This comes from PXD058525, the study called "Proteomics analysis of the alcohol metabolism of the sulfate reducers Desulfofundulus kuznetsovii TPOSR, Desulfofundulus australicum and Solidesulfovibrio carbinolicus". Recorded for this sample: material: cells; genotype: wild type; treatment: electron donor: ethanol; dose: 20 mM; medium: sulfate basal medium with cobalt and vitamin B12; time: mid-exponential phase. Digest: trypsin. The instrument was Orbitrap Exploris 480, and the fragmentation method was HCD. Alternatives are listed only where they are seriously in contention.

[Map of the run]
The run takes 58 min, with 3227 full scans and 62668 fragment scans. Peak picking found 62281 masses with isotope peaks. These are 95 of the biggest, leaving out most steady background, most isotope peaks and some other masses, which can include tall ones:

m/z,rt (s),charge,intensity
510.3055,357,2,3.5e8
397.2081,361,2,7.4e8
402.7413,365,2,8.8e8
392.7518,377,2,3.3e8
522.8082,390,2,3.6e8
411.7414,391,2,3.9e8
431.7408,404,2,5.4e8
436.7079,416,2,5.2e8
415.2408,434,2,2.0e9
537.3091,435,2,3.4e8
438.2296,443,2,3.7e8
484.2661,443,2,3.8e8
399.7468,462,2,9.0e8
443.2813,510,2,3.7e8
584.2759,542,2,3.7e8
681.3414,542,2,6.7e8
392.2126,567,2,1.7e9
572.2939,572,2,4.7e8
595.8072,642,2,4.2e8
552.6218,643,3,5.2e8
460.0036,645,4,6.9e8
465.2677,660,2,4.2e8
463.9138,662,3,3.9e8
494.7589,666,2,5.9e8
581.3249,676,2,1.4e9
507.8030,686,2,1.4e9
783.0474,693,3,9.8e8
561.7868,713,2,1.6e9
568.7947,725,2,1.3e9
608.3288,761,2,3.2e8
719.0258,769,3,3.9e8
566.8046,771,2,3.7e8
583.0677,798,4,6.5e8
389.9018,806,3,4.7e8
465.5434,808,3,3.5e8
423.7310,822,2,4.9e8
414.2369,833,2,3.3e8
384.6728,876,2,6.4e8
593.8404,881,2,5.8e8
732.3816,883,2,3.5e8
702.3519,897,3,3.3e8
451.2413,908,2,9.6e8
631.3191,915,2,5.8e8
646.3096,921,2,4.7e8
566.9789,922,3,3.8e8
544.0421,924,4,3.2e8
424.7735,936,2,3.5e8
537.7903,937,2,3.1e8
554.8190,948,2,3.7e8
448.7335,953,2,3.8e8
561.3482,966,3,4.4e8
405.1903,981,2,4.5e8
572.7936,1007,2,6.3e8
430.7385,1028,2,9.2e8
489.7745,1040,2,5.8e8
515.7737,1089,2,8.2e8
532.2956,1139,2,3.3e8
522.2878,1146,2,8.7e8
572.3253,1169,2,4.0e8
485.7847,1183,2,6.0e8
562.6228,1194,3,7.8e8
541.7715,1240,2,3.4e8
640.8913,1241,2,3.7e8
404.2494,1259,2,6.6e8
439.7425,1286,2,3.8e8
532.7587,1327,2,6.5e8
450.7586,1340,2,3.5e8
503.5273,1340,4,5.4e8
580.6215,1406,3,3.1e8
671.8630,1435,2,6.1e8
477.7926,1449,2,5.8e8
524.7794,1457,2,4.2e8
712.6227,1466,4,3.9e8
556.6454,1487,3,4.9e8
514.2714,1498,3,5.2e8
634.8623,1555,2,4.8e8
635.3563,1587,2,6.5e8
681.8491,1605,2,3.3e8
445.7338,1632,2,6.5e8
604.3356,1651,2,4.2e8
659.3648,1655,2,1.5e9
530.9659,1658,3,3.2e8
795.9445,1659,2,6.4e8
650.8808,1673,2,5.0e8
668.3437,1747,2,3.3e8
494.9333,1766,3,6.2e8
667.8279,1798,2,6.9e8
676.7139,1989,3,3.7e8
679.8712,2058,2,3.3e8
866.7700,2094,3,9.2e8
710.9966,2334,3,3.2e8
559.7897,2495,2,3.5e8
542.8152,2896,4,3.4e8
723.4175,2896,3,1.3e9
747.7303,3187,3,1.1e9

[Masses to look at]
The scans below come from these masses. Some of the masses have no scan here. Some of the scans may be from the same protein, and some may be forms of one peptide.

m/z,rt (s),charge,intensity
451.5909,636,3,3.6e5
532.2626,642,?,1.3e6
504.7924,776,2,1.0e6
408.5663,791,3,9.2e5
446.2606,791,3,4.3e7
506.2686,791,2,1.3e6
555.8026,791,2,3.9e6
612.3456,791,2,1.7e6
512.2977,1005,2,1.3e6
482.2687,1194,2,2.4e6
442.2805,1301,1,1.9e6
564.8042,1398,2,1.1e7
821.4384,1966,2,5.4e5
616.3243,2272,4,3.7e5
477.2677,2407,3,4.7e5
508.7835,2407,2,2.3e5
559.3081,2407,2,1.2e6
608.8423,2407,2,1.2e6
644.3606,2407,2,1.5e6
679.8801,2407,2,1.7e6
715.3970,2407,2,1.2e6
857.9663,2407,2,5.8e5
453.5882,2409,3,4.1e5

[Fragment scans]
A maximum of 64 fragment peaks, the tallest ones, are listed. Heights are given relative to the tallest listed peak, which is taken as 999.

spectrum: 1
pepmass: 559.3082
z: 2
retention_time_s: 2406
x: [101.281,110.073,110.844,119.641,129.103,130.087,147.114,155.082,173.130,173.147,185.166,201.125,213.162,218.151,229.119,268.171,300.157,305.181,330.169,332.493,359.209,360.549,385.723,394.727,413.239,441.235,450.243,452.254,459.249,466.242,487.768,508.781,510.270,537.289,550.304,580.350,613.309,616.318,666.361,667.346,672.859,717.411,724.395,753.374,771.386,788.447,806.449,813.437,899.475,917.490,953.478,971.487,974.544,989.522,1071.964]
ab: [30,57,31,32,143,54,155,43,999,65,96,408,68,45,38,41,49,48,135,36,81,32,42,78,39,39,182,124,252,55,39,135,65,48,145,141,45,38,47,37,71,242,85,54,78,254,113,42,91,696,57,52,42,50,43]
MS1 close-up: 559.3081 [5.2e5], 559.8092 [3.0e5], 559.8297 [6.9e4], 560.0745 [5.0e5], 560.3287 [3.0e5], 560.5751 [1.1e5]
Likeliest peptide: TVEAHKFSAK
ID confidence: high
Annotation: 147.114 y1 +K, 218.151 y2 +A, 305.181 y3 +S, 452.254 y4 +F, 580.350 y5 +K, 717.411 y6 +H, 359.209 y6^2, 788.447 y7 +A, 394.727 y7^2, 917.490 y8 +E, 459.249 y8^2, 508.781 y9^2 +V, 201.125 b2 +TV, 330.169 b3 +E, 666.361 b6 +AHK, 813.437 b7 +F, 129.103 y1-H2O, 130.087 y1-NH3, 385.723 y7-H2O^2, 899.475 y8-H2O, 450.243 y8-H2O^2, 173.130 a2, 550.304 p-H2O^2, 229.119 int. VE, 300.157 int. VEA, 466.242 int. EAHK, 110.073 immonium H

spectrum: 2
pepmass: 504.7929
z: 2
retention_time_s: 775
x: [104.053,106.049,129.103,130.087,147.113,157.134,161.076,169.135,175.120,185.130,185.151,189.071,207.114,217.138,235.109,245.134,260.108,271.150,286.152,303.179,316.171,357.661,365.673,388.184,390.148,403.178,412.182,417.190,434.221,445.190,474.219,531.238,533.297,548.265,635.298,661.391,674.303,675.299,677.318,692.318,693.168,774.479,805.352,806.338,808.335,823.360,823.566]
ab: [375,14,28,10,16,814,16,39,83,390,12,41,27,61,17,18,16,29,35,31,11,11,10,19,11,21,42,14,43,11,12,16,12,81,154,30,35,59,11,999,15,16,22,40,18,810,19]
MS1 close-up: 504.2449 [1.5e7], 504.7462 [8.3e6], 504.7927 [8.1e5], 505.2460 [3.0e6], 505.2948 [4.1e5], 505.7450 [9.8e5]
Likeliest peptide: SFIKGESLK
ID confidence: medium
Annotation: 147.113 y1 +K, 533.297 y5, 661.391 y6 +K, 774.479 y7 +I, 235.109 b2 +SF, 129.103 y1-H2O, 130.087 y1-NH3, 207.114 a2
Probable second peptide in the scan: ALMGSNMQR (2+), giving 175.120 y1, 185.130 b2, 303.179 y2, 316.171 b3, 434.221 y3, 548.265 y4, 635.298 y5, 692.318 y6, 823.360 y7

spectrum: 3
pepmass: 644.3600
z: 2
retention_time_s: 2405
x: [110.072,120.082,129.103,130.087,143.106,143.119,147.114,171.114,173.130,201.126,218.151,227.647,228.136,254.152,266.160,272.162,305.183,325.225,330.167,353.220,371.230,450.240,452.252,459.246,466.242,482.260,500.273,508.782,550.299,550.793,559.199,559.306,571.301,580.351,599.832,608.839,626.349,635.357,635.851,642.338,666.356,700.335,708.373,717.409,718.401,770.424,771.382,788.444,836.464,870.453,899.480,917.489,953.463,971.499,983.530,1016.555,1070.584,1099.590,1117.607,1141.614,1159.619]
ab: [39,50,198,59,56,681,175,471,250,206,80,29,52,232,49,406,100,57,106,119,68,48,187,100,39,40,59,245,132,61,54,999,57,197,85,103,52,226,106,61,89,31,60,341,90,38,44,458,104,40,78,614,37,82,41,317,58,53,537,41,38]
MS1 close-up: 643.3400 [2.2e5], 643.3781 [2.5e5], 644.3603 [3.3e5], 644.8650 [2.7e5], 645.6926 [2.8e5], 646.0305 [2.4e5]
Compared with scan 1, the neutral mass is about 170.10 Da heavier. The two peak together, so the shorter may have broken off the longer in the ion source. Shared peaks include scan 1's y3, y4, y5, y6, y7, y8, y8^2 and y9^2. Shifted by that mass: that scan's b2 to 371.230 (b4 here), b3 to 500.273 (b5 here), b6 to 836.464 (b8 here), b7 to 983.530 (b9 here).
Likeliest peptide: AVTVEAHKFSAK
ID confidence: high
Annotation: 147.114 y1 +K, 218.151 y2 +A, 305.183 y3 +S, 452.252 y4 +F, 580.351 y5 +K, 717.409 y6 +H, 788.444 y7 +A, 917.489 y8 +E, 459.246 y8^2, 1016.555 y9 +V, 508.782 y9^2, 1117.607 y10 +T, 559.306 y10^2, 608.839 y11^2 +V, 171.114 b2 +AV, 272.162 b3 +T, 371.230 b4 +V, 500.273 b5 +E, 708.373 b7 +AH, 836.464 b8 +K, 983.530 b9 +F, 1141.614 b11 +SA, 129.103 y1-H2O, 130.087 y1-NH3, 201.126 y2-NH3, 899.480 y8-H2O, 450.240 y8-H2O^2, 1099.590 y10-H2O, 550.299 y10-H2O^2, 550.793 y10-NH3^2, 599.832 y11-H2O^2, 254.152 b3-H2O, 353.220 b4-H2O, 482.260 b5-H2O, 143.119 a2, 635.357 p-H2O^2, 635.851 p-NH3^2, 266.160 int. HK, 330.167 int. TVE, 466.242 int. EAHK, 110.072 immonium H, 120.082 immonium F

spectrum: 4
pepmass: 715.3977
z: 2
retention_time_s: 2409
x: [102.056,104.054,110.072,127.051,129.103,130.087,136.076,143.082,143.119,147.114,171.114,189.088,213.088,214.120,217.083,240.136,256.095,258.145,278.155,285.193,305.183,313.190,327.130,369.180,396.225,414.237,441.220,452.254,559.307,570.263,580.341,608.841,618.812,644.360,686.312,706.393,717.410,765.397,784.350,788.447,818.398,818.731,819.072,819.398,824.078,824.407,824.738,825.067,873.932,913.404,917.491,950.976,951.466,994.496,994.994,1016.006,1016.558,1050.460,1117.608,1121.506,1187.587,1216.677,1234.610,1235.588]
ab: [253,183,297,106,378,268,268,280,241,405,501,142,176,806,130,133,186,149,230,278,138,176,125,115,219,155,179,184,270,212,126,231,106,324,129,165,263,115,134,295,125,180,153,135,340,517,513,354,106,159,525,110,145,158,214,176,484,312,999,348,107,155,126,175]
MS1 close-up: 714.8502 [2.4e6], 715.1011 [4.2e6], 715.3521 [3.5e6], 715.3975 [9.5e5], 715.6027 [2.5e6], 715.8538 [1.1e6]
Compared with scan 3, the neutral mass is about 142.08 Da heavier. The two peak together, so the shorter may have broken off the longer in the ion source. Recurring here: scan 3's y4, y6, y7, y8, y9, y10, y10^2 and y11^2. Moved by the same mass: scan 3's b2 to 313.190 (b4 here), b3 to 414.237 (b5 here).
Likeliest peptide: AAAVTVEAHKFSAK
ID confidence: high
Annotation: 147.114 y1 +K, 305.183 y3 +SA, 452.254 y4 +F, 717.410 y6 +HK, 788.447 y7 +A, 917.491 y8 +E, 1016.558 y9 +V, 1117.608 y10 +T, 559.307 y10^2, 1216.677 y11 +V, 608.841 y11^2, 644.360 y12^2 +A, 143.082 b2 +AA, 214.120 b3 +A, 313.190 b4 +V, 414.237 b5 +T, 129.103 y1-H2O, 130.087 y1-NH3, 396.225 b5-H2O, 285.193 a4, 706.393 p-H2O^2, 143.119 int. AV-CO, 171.114 int. AV, 102.056 immonium E, 110.072 immonium H

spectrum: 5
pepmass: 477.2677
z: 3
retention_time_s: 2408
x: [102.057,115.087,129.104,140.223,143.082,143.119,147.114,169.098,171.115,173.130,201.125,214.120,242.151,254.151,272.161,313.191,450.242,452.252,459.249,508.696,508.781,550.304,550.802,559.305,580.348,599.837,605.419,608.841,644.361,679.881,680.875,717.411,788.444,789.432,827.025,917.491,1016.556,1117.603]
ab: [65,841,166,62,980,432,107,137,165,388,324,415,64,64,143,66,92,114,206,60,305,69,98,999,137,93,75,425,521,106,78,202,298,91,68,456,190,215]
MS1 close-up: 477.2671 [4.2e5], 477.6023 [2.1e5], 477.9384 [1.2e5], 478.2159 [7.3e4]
Same neutral mass as scan 4, in a different charge state and at about the same time. The peaks in common include that scan's y6, y7, y8, y9, y10, y10^2, y11^2 and y12^2.
Likeliest peptide: AAAVTVEAHKFSAK
ID confidence: high
Annotation: 147.114 y1 +K, 452.252 y4 +FSA, 580.348 y5 +K, 717.411 y6 +H, 788.444 y7 +A, 917.491 y8 +E, 459.249 y8^2, 1016.556 y9 +V, 508.781 y9^2, 1117.603 y10 +T, 559.305 y10^2, 608.841 y11^2 +V, 644.361 y12^2 +A, 679.881 y13^2 +A, 143.082 b2 +AA, 214.120 b3 +A, 313.191 b4 +V, 129.104 y1-H2O, 201.125 y2-NH3, 450.242 y8-H2O^2, 550.304 y10-H2O^2, 599.837 y11-H2O^2, 115.087 a2, 143.119 int. AV-CO, 171.115 int. AV, 242.151 int. AAV, 254.151 int. AVT-H2O, 272.161 int. AVT

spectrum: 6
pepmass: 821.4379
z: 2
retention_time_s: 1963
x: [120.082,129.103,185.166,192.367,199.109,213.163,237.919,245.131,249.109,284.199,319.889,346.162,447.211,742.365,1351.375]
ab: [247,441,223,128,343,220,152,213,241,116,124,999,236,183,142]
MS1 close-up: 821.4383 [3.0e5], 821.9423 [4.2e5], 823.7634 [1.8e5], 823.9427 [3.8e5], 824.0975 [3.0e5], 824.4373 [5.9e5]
Likeliest peptide: VIALGTPEALTETPTE
ID confidence: fairly high
Annotation: 249.109 y2 +TE, 346.162 y3 +P, 447.211 y4 +T, 213.163 b2 +VI, 284.199 b3 +A, 185.166 a2, 199.109 int. TP

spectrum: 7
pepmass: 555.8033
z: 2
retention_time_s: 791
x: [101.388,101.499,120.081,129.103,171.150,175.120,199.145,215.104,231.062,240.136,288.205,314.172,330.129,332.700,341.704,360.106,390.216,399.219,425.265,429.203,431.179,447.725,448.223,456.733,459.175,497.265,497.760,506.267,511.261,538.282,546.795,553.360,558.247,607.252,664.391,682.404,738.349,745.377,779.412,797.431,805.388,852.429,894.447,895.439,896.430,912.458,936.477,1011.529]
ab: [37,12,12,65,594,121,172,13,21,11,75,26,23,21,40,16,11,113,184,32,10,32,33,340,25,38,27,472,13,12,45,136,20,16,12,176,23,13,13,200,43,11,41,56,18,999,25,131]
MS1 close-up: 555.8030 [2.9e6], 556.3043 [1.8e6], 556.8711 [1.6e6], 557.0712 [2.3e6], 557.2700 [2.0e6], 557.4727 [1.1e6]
Likeliest peptide: VVDDEKHIR
ID confidence: high
Annotation: 175.120 y1 +R, 288.205 y2 +I, 425.265 y3 +H, 553.360 y4 +K, 682.404 y5 +E, 341.704 y5^2, 797.431 y6 +D, 399.219 y6^2, 912.458 y7 +D, 456.733 y7^2, 1011.529 y8 +V, 506.267 y8^2, 199.145 b2 +VV, 314.172 b3 +D, 429.203 b4 +D, 558.247 b5 +E, 936.477 b8 +KHI, 664.391 y5-H2O, 332.700 y5-H2O^2, 390.216 y6-H2O^2, 894.447 y7-H2O, 895.439 y7-NH3, 447.725 y7-H2O^2, 448.223 y7-NH3^2, 497.265 y8-H2O^2, 805.388 b7-H2O, 171.150 a2, 546.795 p-H2O^2, 215.104 int. VD, 231.062 int. DD, 330.129 int. VDD, 360.106 int. DDE, 459.175 int. VDDE

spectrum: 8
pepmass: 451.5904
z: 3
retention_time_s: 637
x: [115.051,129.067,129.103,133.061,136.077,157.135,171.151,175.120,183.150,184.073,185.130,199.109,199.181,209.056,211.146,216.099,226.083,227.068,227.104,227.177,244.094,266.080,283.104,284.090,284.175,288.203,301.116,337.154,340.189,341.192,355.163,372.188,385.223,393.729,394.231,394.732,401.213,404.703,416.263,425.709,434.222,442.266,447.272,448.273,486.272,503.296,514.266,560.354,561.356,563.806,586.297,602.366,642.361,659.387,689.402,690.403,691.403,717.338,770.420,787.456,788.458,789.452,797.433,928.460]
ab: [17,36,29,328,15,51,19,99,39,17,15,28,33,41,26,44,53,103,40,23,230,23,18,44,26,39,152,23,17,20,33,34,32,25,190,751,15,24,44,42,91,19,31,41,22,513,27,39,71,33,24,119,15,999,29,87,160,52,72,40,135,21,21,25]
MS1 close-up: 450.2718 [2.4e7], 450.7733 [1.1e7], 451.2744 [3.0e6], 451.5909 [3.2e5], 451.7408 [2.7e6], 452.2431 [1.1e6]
Likeliest peptide: unidentified

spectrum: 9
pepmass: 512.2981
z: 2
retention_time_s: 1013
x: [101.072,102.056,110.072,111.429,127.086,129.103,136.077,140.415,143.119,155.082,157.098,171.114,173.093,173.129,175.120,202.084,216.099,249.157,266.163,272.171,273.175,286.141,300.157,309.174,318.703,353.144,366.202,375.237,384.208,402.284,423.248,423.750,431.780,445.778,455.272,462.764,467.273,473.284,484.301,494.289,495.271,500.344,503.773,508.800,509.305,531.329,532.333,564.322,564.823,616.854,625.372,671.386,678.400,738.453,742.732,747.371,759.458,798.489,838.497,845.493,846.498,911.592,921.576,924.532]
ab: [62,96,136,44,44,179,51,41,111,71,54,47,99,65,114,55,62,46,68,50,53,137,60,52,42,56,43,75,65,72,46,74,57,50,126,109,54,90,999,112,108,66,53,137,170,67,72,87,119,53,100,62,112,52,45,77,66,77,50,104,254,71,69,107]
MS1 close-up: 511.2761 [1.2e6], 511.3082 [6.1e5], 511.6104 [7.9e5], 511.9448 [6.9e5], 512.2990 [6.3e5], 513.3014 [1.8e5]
Likeliest peptide: VGELLHKID
ID confidence: fairly high
Annotation: 625.372 y5, 738.453 y6 +L, 924.532 y8 +GE, 462.764 y8^2, 157.098 b2 +VG, 286.141 b3 +E, 445.778 b8^2, 759.458 b7-H2O, 129.103 a2, 102.056 immonium E, 110.072 immonium H

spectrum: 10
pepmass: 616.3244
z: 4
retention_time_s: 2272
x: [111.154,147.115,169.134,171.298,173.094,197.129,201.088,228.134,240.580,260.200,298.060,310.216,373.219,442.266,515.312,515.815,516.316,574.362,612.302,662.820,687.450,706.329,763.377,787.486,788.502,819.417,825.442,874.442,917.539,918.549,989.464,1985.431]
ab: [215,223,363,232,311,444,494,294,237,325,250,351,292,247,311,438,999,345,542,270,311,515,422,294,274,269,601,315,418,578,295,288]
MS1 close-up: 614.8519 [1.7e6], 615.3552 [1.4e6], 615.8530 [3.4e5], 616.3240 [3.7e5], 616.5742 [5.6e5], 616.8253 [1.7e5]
Likeliest peptide: GKDQTVPVILSTAYDSFQHDLK
ID confidence: fairly high
Annotation: 147.115 y1 +K, 260.200 y2 +L, 874.442 y7, 989.464 y8 +D, 662.820 y11^2 +TAY, 706.329 y12^2 +S, 819.417 y14^2 +IL, 825.442 b8, 612.302 b6-NH3, 310.216 int. PVI

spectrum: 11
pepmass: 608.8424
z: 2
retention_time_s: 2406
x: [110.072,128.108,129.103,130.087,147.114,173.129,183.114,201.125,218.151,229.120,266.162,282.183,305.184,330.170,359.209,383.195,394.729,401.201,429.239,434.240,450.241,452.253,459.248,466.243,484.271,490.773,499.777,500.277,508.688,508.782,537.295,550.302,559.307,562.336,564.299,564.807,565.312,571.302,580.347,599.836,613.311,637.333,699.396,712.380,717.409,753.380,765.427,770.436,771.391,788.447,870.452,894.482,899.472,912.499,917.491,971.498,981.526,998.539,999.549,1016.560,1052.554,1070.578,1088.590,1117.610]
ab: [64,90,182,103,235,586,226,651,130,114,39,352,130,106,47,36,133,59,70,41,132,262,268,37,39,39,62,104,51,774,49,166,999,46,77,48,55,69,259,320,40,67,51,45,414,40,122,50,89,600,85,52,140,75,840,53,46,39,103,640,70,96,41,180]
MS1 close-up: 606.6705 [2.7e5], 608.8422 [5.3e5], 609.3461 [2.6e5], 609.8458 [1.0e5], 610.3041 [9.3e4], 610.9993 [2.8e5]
Compared with scan 3, the neutral mass is about 71.04 Da lighter. The two peak together, so the shorter may have broken off the longer in the ion source. The peaks in common include that scan's y6, y7, y8, y8^2, y9, y9^2, y10 and y10^2. Shifted by that mass: that scan's b3 to 201.125 (b2 here), b5 to 429.239 (b4 here), b7 to 637.333 (b6 here), b8 to 765.427 (b7 here), b9 to 912.499 (b8 here).
Likeliest peptide: VTVEAHKFSAK
ID confidence: high
Annotation: 147.114 y1 +K, 218.151 y2 +A, 305.184 y3 +S, 452.253 y4 +F, 580.347 y5 +K, 717.409 y6 +H, 359.209 y6^2, 788.447 y7 +A, 394.729 y7^2, 917.491 y8 +E, 459.248 y8^2, 1016.560 y9 +V, 508.782 y9^2, 1117.610 y10 +T, 559.307 y10^2, 201.125 b2 +VT, 429.239 b4 +VE, 500.277 b5 +A, 637.333 b6 +H, 765.427 b7 +K, 912.499 b8 +F, 1070.578 b10 +SA, 129.103 y1-H2O, 130.087 y1-NH3, 434.240 y4-H2O, 562.336 y5-H2O, 699.396 y6-H2O, 770.436 y7-H2O, 899.472 y8-H2O, 450.241 y8-H2O^2, 998.539 y9-H2O, 499.777 y9-H2O^2, 550.302 y10-H2O^2, 183.114 b2-H2O, 282.183 b3-H2O, 894.482 b8-H2O, 981.526 b9-H2O, 1052.554 b10-H2O, 173.129 a2, 599.836 p-H2O^2, 229.120 int. VE, 266.162 int. HK, 330.170 int. TVE, 466.243 int. EAHK, 484.271 int. AHKF, 110.072 immonium H

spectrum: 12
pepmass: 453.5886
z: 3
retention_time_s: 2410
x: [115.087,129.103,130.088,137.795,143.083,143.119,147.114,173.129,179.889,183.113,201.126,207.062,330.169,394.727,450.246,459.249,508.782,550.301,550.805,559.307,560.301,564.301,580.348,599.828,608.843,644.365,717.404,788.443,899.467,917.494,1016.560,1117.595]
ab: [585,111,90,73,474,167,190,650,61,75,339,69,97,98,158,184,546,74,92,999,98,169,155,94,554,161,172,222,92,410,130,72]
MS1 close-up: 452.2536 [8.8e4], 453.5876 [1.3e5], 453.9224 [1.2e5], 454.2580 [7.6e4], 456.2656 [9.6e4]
Relative to scan 4, the neutral mass is about 71.04 Da lighter. The two peak together, so the shorter may have broken off the longer in the ion source. Recurring here: that scan's y6, y7, y8, y9, y10, y10^2, y11^2 and y12^2.
Likeliest peptide: AAVTVEAHKFSAK
ID confidence: high
Annotation: 147.114 y1 +K, 580.348 y5, 717.404 y6 +H, 788.443 y7 +A, 394.727 y7^2, 917.494 y8 +E, 459.249 y8^2, 1016.560 y9 +V, 508.782 y9^2, 1117.595 y10 +T, 559.307 y10^2, 608.843 y11^2 +V, 644.365 y12^2 +A, 143.083 b2 +AA, 129.103 y1-H2O, 130.088 y1-NH3, 201.126 y2-NH3, 899.467 y8-H2O, 450.246 y8-H2O^2, 550.301 y10-H2O^2, 599.828 y11-H2O^2, 115.087 a2, 330.169 int. TVE, 550.805 y10-H2O^2 iso1

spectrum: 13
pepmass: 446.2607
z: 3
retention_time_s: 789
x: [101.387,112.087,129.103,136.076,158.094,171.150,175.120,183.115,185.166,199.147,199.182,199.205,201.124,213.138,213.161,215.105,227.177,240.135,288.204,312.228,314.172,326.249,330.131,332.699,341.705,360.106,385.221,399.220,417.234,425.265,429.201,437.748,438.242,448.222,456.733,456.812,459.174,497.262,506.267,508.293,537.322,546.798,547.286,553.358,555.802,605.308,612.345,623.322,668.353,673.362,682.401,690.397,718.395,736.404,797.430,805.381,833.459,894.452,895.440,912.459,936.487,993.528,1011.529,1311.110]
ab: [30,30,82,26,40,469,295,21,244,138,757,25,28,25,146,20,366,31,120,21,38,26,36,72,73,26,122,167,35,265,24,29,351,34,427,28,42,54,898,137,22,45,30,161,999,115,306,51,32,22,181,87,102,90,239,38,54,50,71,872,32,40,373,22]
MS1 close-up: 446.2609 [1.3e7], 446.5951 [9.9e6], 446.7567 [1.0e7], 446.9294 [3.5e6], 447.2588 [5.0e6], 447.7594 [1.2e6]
Against scan 7, the neutral mass is about 226.17 Da heavier. The two peak together, so the shorter may have broken off the longer in the ion source. Recurring here: that scan's y5, y5^2, y6, y6^2, y7, y7^2, y8 and y8^2.
Likeliest peptide: ILVVDDEKHIR
ID confidence: high
Annotation: 175.120 y1 +R, 288.204 y2 +I, 425.265 y3 +H, 213.138 y3^2, 553.358 y4 +K, 682.401 y5 +E, 341.705 y5^2, 797.430 y6 +D, 399.220 y6^2, 912.459 y7 +D, 456.733 y7^2, 1011.529 y8 +V, 506.267 y8^2, 555.802 y9^2 +V, 612.345 y10^2 +L, 227.177 b2 +IL, 326.249 b3 +V, 158.094 y1-NH3, 332.699 y5-H2O^2, 894.452 y7-H2O, 895.440 y7-NH3, 448.222 y7-NH3^2, 497.262 y8-H2O^2, 546.798 y9-H2O^2, 547.286 y9-NH3^2, 199.182 a2, 171.150 int. VV-CO, 185.166 int. LV-CO, 199.147 int. VV, 213.161 int. LV, 215.105 int. VD, 312.228 int. LVV, 314.172 int. VVD, 330.131 int. VDD, 360.106 int. DDE, 429.201 int. VVDD, 459.174 int. VDDE, 508.293 int. EKHI, 112.087 immonium R-NH3

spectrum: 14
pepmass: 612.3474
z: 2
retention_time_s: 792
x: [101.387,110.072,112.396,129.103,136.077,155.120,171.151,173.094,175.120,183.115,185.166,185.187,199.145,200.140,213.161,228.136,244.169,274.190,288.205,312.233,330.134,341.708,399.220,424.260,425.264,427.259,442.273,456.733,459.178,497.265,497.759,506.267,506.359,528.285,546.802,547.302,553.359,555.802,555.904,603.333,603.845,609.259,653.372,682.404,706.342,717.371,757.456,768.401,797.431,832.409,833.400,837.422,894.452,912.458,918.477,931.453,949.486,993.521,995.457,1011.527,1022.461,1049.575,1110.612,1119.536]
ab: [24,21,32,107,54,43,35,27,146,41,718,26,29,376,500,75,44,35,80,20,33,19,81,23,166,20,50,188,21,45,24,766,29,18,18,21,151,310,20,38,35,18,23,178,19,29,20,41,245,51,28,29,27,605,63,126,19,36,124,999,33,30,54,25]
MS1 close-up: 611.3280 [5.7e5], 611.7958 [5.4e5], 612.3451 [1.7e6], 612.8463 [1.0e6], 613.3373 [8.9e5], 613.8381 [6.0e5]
Against scan 13, this peptide measures about 113.08 Da lighter. The two peak together, so the shorter may have broken off the longer in the ion source. Shared peaks include that scan's y5^2, y6, y6^2, y7, y7^2, y8, y8^2 and y9^2.
Likeliest peptide: LVVDDEKHIR
ID confidence: high
Annotation: 175.120 y1 +R, 288.205 y2 +I, 425.264 y3 +H, 553.359 y4 +K, 682.404 y5 +E, 341.708 y5^2, 797.431 y6 +D, 399.220 y6^2, 912.458 y7 +D, 456.733 y7^2, 1011.527 y8 +V, 506.267 y8^2, 555.802 y9^2 +V, 213.161 b2 +LV, 312.233 b3 +V, 427.259 b4 +D, 1049.575 b9, 894.452 y7-H2O, 993.521 y8-H2O, 497.265 y8-H2O^2, 497.759 y8-NH3^2, 546.802 y9-H2O^2, 918.477 b8-H2O, 185.166 a2, 603.333 p-H2O^2, 171.151 int. VV-CO, 199.145 int. VV, 330.134 int. VDD, 459.178 int. VDDE, 110.072 immonium H, 547.302 y9-H2O^2 iso1

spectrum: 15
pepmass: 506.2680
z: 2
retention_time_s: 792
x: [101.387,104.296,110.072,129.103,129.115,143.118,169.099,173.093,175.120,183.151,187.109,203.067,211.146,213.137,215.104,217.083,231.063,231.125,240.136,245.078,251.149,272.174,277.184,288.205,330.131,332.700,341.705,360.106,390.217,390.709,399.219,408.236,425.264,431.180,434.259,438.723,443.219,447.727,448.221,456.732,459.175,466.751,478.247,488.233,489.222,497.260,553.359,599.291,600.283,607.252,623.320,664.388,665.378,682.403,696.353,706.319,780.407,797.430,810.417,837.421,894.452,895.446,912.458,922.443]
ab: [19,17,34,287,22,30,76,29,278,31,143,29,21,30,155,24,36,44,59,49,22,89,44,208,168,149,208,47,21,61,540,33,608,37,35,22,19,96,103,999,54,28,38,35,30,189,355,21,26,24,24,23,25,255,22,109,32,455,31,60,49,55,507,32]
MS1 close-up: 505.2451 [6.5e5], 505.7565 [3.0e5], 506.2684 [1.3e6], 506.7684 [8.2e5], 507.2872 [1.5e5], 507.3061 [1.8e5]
Compared with scan 7, this peptide measures about 99.07 Da lighter. The two peak together, so the shorter may have broken off the longer in the ion source. Shared peaks include that scan's y3, y4, y5, y5^2, y6, y6^2, y7 and y7^2. Shifted by that mass: that scan's b3 to 215.104 (b2 here), b4 to 330.131 (b3 here), b5 to 459.175 (b4 here), b8 to 837.421 (b7 here).
Likeliest peptide: VDDEKHIR
ID confidence: high
Annotation: 175.120 y1 +R, 288.205 y2 +I, 425.264 y3 +H, 553.359 y4 +K, 277.184 y4^2, 682.403 y5 +E, 341.705 y5^2, 797.430 y6 +D, 399.219 y6^2, 912.458 y7 +D, 456.732 y7^2, 215.104 b2 +VD, 330.131 b3 +D, 459.175 b4 +E, 837.421 b7 +KHI, 408.236 y3-NH3, 664.388 y5-H2O, 665.378 y5-NH3, 332.700 y5-H2O^2, 780.407 y6-NH3, 390.217 y6-H2O^2, 390.709 y6-NH3^2, 894.452 y7-H2O, 447.727 y7-H2O^2, 448.221 y7-NH3^2, 706.319 b6-H2O, 187.109 a2, 431.180 a4, 497.260 p-H2O^2, 203.067 int. DD-CO, 217.083 int. DE-CO, 231.063 int. DD, 245.078 int. DE, 251.149 int. HI, 360.106 int. DDE, 110.072 immonium H, 129.115 immonium R

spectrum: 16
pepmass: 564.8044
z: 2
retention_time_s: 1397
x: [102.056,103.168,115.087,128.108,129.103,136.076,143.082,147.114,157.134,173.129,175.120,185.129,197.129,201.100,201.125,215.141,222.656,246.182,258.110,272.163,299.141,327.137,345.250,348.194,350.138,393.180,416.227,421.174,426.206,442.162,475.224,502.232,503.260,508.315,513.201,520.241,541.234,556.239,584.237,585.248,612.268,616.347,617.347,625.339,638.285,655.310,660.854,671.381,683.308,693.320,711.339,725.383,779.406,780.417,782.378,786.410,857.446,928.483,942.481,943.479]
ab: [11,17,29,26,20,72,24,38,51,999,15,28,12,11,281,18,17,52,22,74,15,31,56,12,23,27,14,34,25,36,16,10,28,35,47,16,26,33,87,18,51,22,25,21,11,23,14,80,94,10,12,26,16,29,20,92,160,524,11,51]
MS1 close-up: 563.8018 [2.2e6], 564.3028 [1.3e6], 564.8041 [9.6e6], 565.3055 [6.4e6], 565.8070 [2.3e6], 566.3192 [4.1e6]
Likeliest peptide: SIAADYYVVK
ID confidence: high
Annotation: 147.114 y1 +K, 246.182 y2 +V, 345.250 y3 +V, 508.315 y4 +Y, 671.381 y5 +Y, 786.410 y6 +D, 857.446 y7 +A, 928.483 y8 +A, 201.125 b2 +SI, 272.163 b3 +A, 129.103 y1-H2O, 173.129 a2, 115.087 int. AA-CO, 143.082 int. AA, 258.110 int. AAD, 299.141 int. YY-CO, 327.137 int. YY, 350.138 int. ADY, 421.174 int. AADY, 426.206 int. YYV, 442.162 int. DYY, 513.201 int. ADYY, 541.234 int. DYYV, 136.076 immonium Y
Probable second peptide in the scan: AIYYLSGPSR (2+), giving 175.120 y1, 185.129 b2, 348.194 b3, 416.227 y4, 503.260 y5, 616.347 y6, 779.406 y7

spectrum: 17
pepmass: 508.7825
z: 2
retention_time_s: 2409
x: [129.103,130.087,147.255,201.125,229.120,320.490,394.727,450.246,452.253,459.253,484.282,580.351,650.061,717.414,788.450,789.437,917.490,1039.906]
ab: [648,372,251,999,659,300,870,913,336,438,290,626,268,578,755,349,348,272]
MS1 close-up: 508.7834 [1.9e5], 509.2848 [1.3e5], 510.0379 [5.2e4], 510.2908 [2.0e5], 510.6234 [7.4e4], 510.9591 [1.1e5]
Compared with scan 1, this peptide measures about 101.05 Da lighter. The two peak together, so the shorter may have broken off the longer in the ion source. Shared peaks include scan 1's y4, y5, y6, y7, y7^2, y8 and y8^2. Moved by the same mass: scan 1's b3 to 229.120 (b2 here).
Likeliest peptide: VEAHKFSAK
ID confidence: high
Annotation: 452.253 y4, 580.351 y5 +K, 717.414 y6 +H, 788.450 y7 +A, 394.727 y7^2, 917.490 y8 +E, 459.253 y8^2, 229.120 b2 +VE, 129.103 y1-H2O, 130.087 y1-NH3, 450.246 y8-H2O^2, 201.125 a2

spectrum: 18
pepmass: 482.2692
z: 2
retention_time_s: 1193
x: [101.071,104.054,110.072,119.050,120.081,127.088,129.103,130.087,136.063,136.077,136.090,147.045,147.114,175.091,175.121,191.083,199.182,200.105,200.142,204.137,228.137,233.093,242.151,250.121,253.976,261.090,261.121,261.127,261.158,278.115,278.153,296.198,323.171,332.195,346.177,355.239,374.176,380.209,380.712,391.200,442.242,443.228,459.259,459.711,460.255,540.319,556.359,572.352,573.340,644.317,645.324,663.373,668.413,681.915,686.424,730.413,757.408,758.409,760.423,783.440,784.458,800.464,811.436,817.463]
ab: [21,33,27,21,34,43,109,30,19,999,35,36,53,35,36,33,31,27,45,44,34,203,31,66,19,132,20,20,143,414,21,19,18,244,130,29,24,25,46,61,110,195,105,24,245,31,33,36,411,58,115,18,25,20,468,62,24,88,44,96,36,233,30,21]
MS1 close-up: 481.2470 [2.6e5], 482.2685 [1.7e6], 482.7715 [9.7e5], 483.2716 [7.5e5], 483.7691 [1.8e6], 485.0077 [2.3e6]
Likeliest peptide: YNLLQAGGK
ID confidence: high
Annotation: 147.114 y1 +K, 204.137 y2 +G, 261.158 y3 +G, 332.195 y4 +A, 460.255 y5 +Q, 573.340 y6 +L, 686.424 y7 +L, 800.464 y8 +N, 278.115 b2 +YN, 391.200 b3 +L, 129.103 y1-H2O, 130.087 y1-NH3, 443.228 y5-NH3, 783.440 y8-NH3, 261.090 b2-NH3, 374.176 b3-NH3, 250.121 a2, 200.105 int. QA, 200.142 int. NL-CO, 228.137 int. NL, 242.151 int. LQ, 355.239 int. LLQ, 101.071 immonium Q, 136.077 immonium Y

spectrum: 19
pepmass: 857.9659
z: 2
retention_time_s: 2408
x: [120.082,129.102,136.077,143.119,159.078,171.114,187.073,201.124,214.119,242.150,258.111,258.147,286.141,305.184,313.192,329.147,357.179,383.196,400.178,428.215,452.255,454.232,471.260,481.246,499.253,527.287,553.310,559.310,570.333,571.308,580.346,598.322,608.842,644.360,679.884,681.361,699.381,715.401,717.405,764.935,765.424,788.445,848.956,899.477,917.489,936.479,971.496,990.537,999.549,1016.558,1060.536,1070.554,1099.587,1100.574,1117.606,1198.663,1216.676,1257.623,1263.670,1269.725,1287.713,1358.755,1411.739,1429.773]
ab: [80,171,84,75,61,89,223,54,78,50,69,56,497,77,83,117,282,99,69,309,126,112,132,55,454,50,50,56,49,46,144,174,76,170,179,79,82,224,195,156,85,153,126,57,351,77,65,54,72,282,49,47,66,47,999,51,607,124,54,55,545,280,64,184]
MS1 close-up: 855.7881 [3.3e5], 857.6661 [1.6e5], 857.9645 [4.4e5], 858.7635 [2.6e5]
Relative to scan 5, this peptide measures about 285.14 Da heavier. The two peak together, so the shorter may have broken off the longer in the ion source. Shared peaks include scan 5's y7, y8, y9, y10, y10^2, y11^2, y12^2 and y13^2. Shifted by that mass: that scan's b2 to 428.215 (b5 here), b3 to 499.253 (b6 here), b4 to 598.322 (b7 here).
Likeliest peptide: GEVAAAVTVEAHKFSAK
ID confidence: high
Annotation: 305.184 y3 +SAK, 452.255 y4 +F, 580.346 y5 +K, 717.405 y6 +H, 788.445 y7 +A, 917.489 y8 +E, 1016.558 y9 +V, 1117.606 y10 +T, 559.310 y10^2, 1216.676 y11 +V, 608.842 y11^2, 1287.713 y12 +A, 644.360 y12^2, 1358.755 y13 +A, 679.884 y13^2, 1429.773 y14 +A, 715.401 y14^2, 764.935 y15^2 +V, 187.073 b2 +GE, 286.141 b3 +V, 357.179 b4 +A, 428.215 b5 +A, 499.253 b6 +A, 598.322 b7 +V, 699.381 b8 +T, 1263.670 b13, 129.102 y1-H2O, 201.124 y2-NH3, 899.477 y8-H2O, 1099.587 y10-H2O, 1100.574 y10-NH3, 1198.663 y11-H2O, 481.246 b6-H2O, 681.361 b8-H2O, 159.078 a2, 258.147 a3, 471.260 a6, 848.956 p-H2O^2, 143.119 int. VA-CO, 171.114 int. VA, 214.119 int. AAA, 242.150 int. VAA, 120.082 immonium F

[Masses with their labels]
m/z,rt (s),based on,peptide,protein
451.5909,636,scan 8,not assigned,-
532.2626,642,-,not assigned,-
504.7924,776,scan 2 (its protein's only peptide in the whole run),SFIKGESLK (uncertain),"Pilus assembly protein PilS (A0A4V0YQF5), if the peptide is right (rests on one peptide)"
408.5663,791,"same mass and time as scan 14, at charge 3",LVVDDEKHIR,Two-component system response regulator (A0A4P6HIJ3)
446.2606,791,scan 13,ILVVDDEKHIR,Two-component system response regulator (A0A4P6HIJ3)
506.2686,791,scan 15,VDDEKHIR,Two-component system response regulator (A0A4P6HIJ3)
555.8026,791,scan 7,VVDDEKHIR,Two-component system response regulator (A0A4P6HIJ3)
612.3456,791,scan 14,LVVDDEKHIR,Two-component system response regulator (A0A4P6HIJ3)
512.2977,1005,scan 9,VGELLHKID,Cell division protein ZapA (A0A4P6HQP1)
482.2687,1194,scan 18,YNLLQAGGK,Cell division protein ZapA (A0A4P6HQP1)
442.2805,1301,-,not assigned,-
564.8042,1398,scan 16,SIAADYYVVK,Two-component system response regulator (A0A4P6HIJ3)
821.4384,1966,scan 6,VIALGTPEALTETPTE,rplO
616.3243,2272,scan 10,GKDQTVPVILSTAYDSFQHDLK,Two-component system response regulator (A0A4P6HIJ3)
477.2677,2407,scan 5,AAAVTVEAHKFSAK,rplO
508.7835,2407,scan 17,VEAHKFSAK,rplO
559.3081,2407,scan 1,TVEAHKFSAK,rplO
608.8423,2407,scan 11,VTVEAHKFSAK,rplO
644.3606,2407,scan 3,AVTVEAHKFSAK,rplO
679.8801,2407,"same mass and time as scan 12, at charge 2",AAVTVEAHKFSAK,rplO
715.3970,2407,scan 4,AAAVTVEAHKFSAK,rplO
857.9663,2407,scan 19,GEVAAAVTVEAHKFSAK,rplO
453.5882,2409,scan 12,AAVTVEAHKFSAK,rplO

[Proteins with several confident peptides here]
- Scans 1, 3, 4, 5, 6, 11, 12, 17 and 19: 8 peptides of Large ribosomal subunit protein uL15 (rplO, A0A4P6HP19, Solidesulfovibrio carbinolicus). These scans cover residues 116-132 and 144-159 of its 159 residues.
- Scans 7, 10, 13, 14, 15 and 16: 6 peptides of Two-component system response regulator (C3Y92_06865, A0A4P6HIJ3, Solidesulfovibrio carbinolicus). These scans cover residues 5-15 and 71-102 of its 125 residues.
- Scans 9 and 18: 2 peptides of Cell division protein ZapA (C3Y92_17985, A0A4P6HQP1, Solidesulfovibrio carbinolicus). These scans cover residues 35-43 and 76-84 of its 84 residues.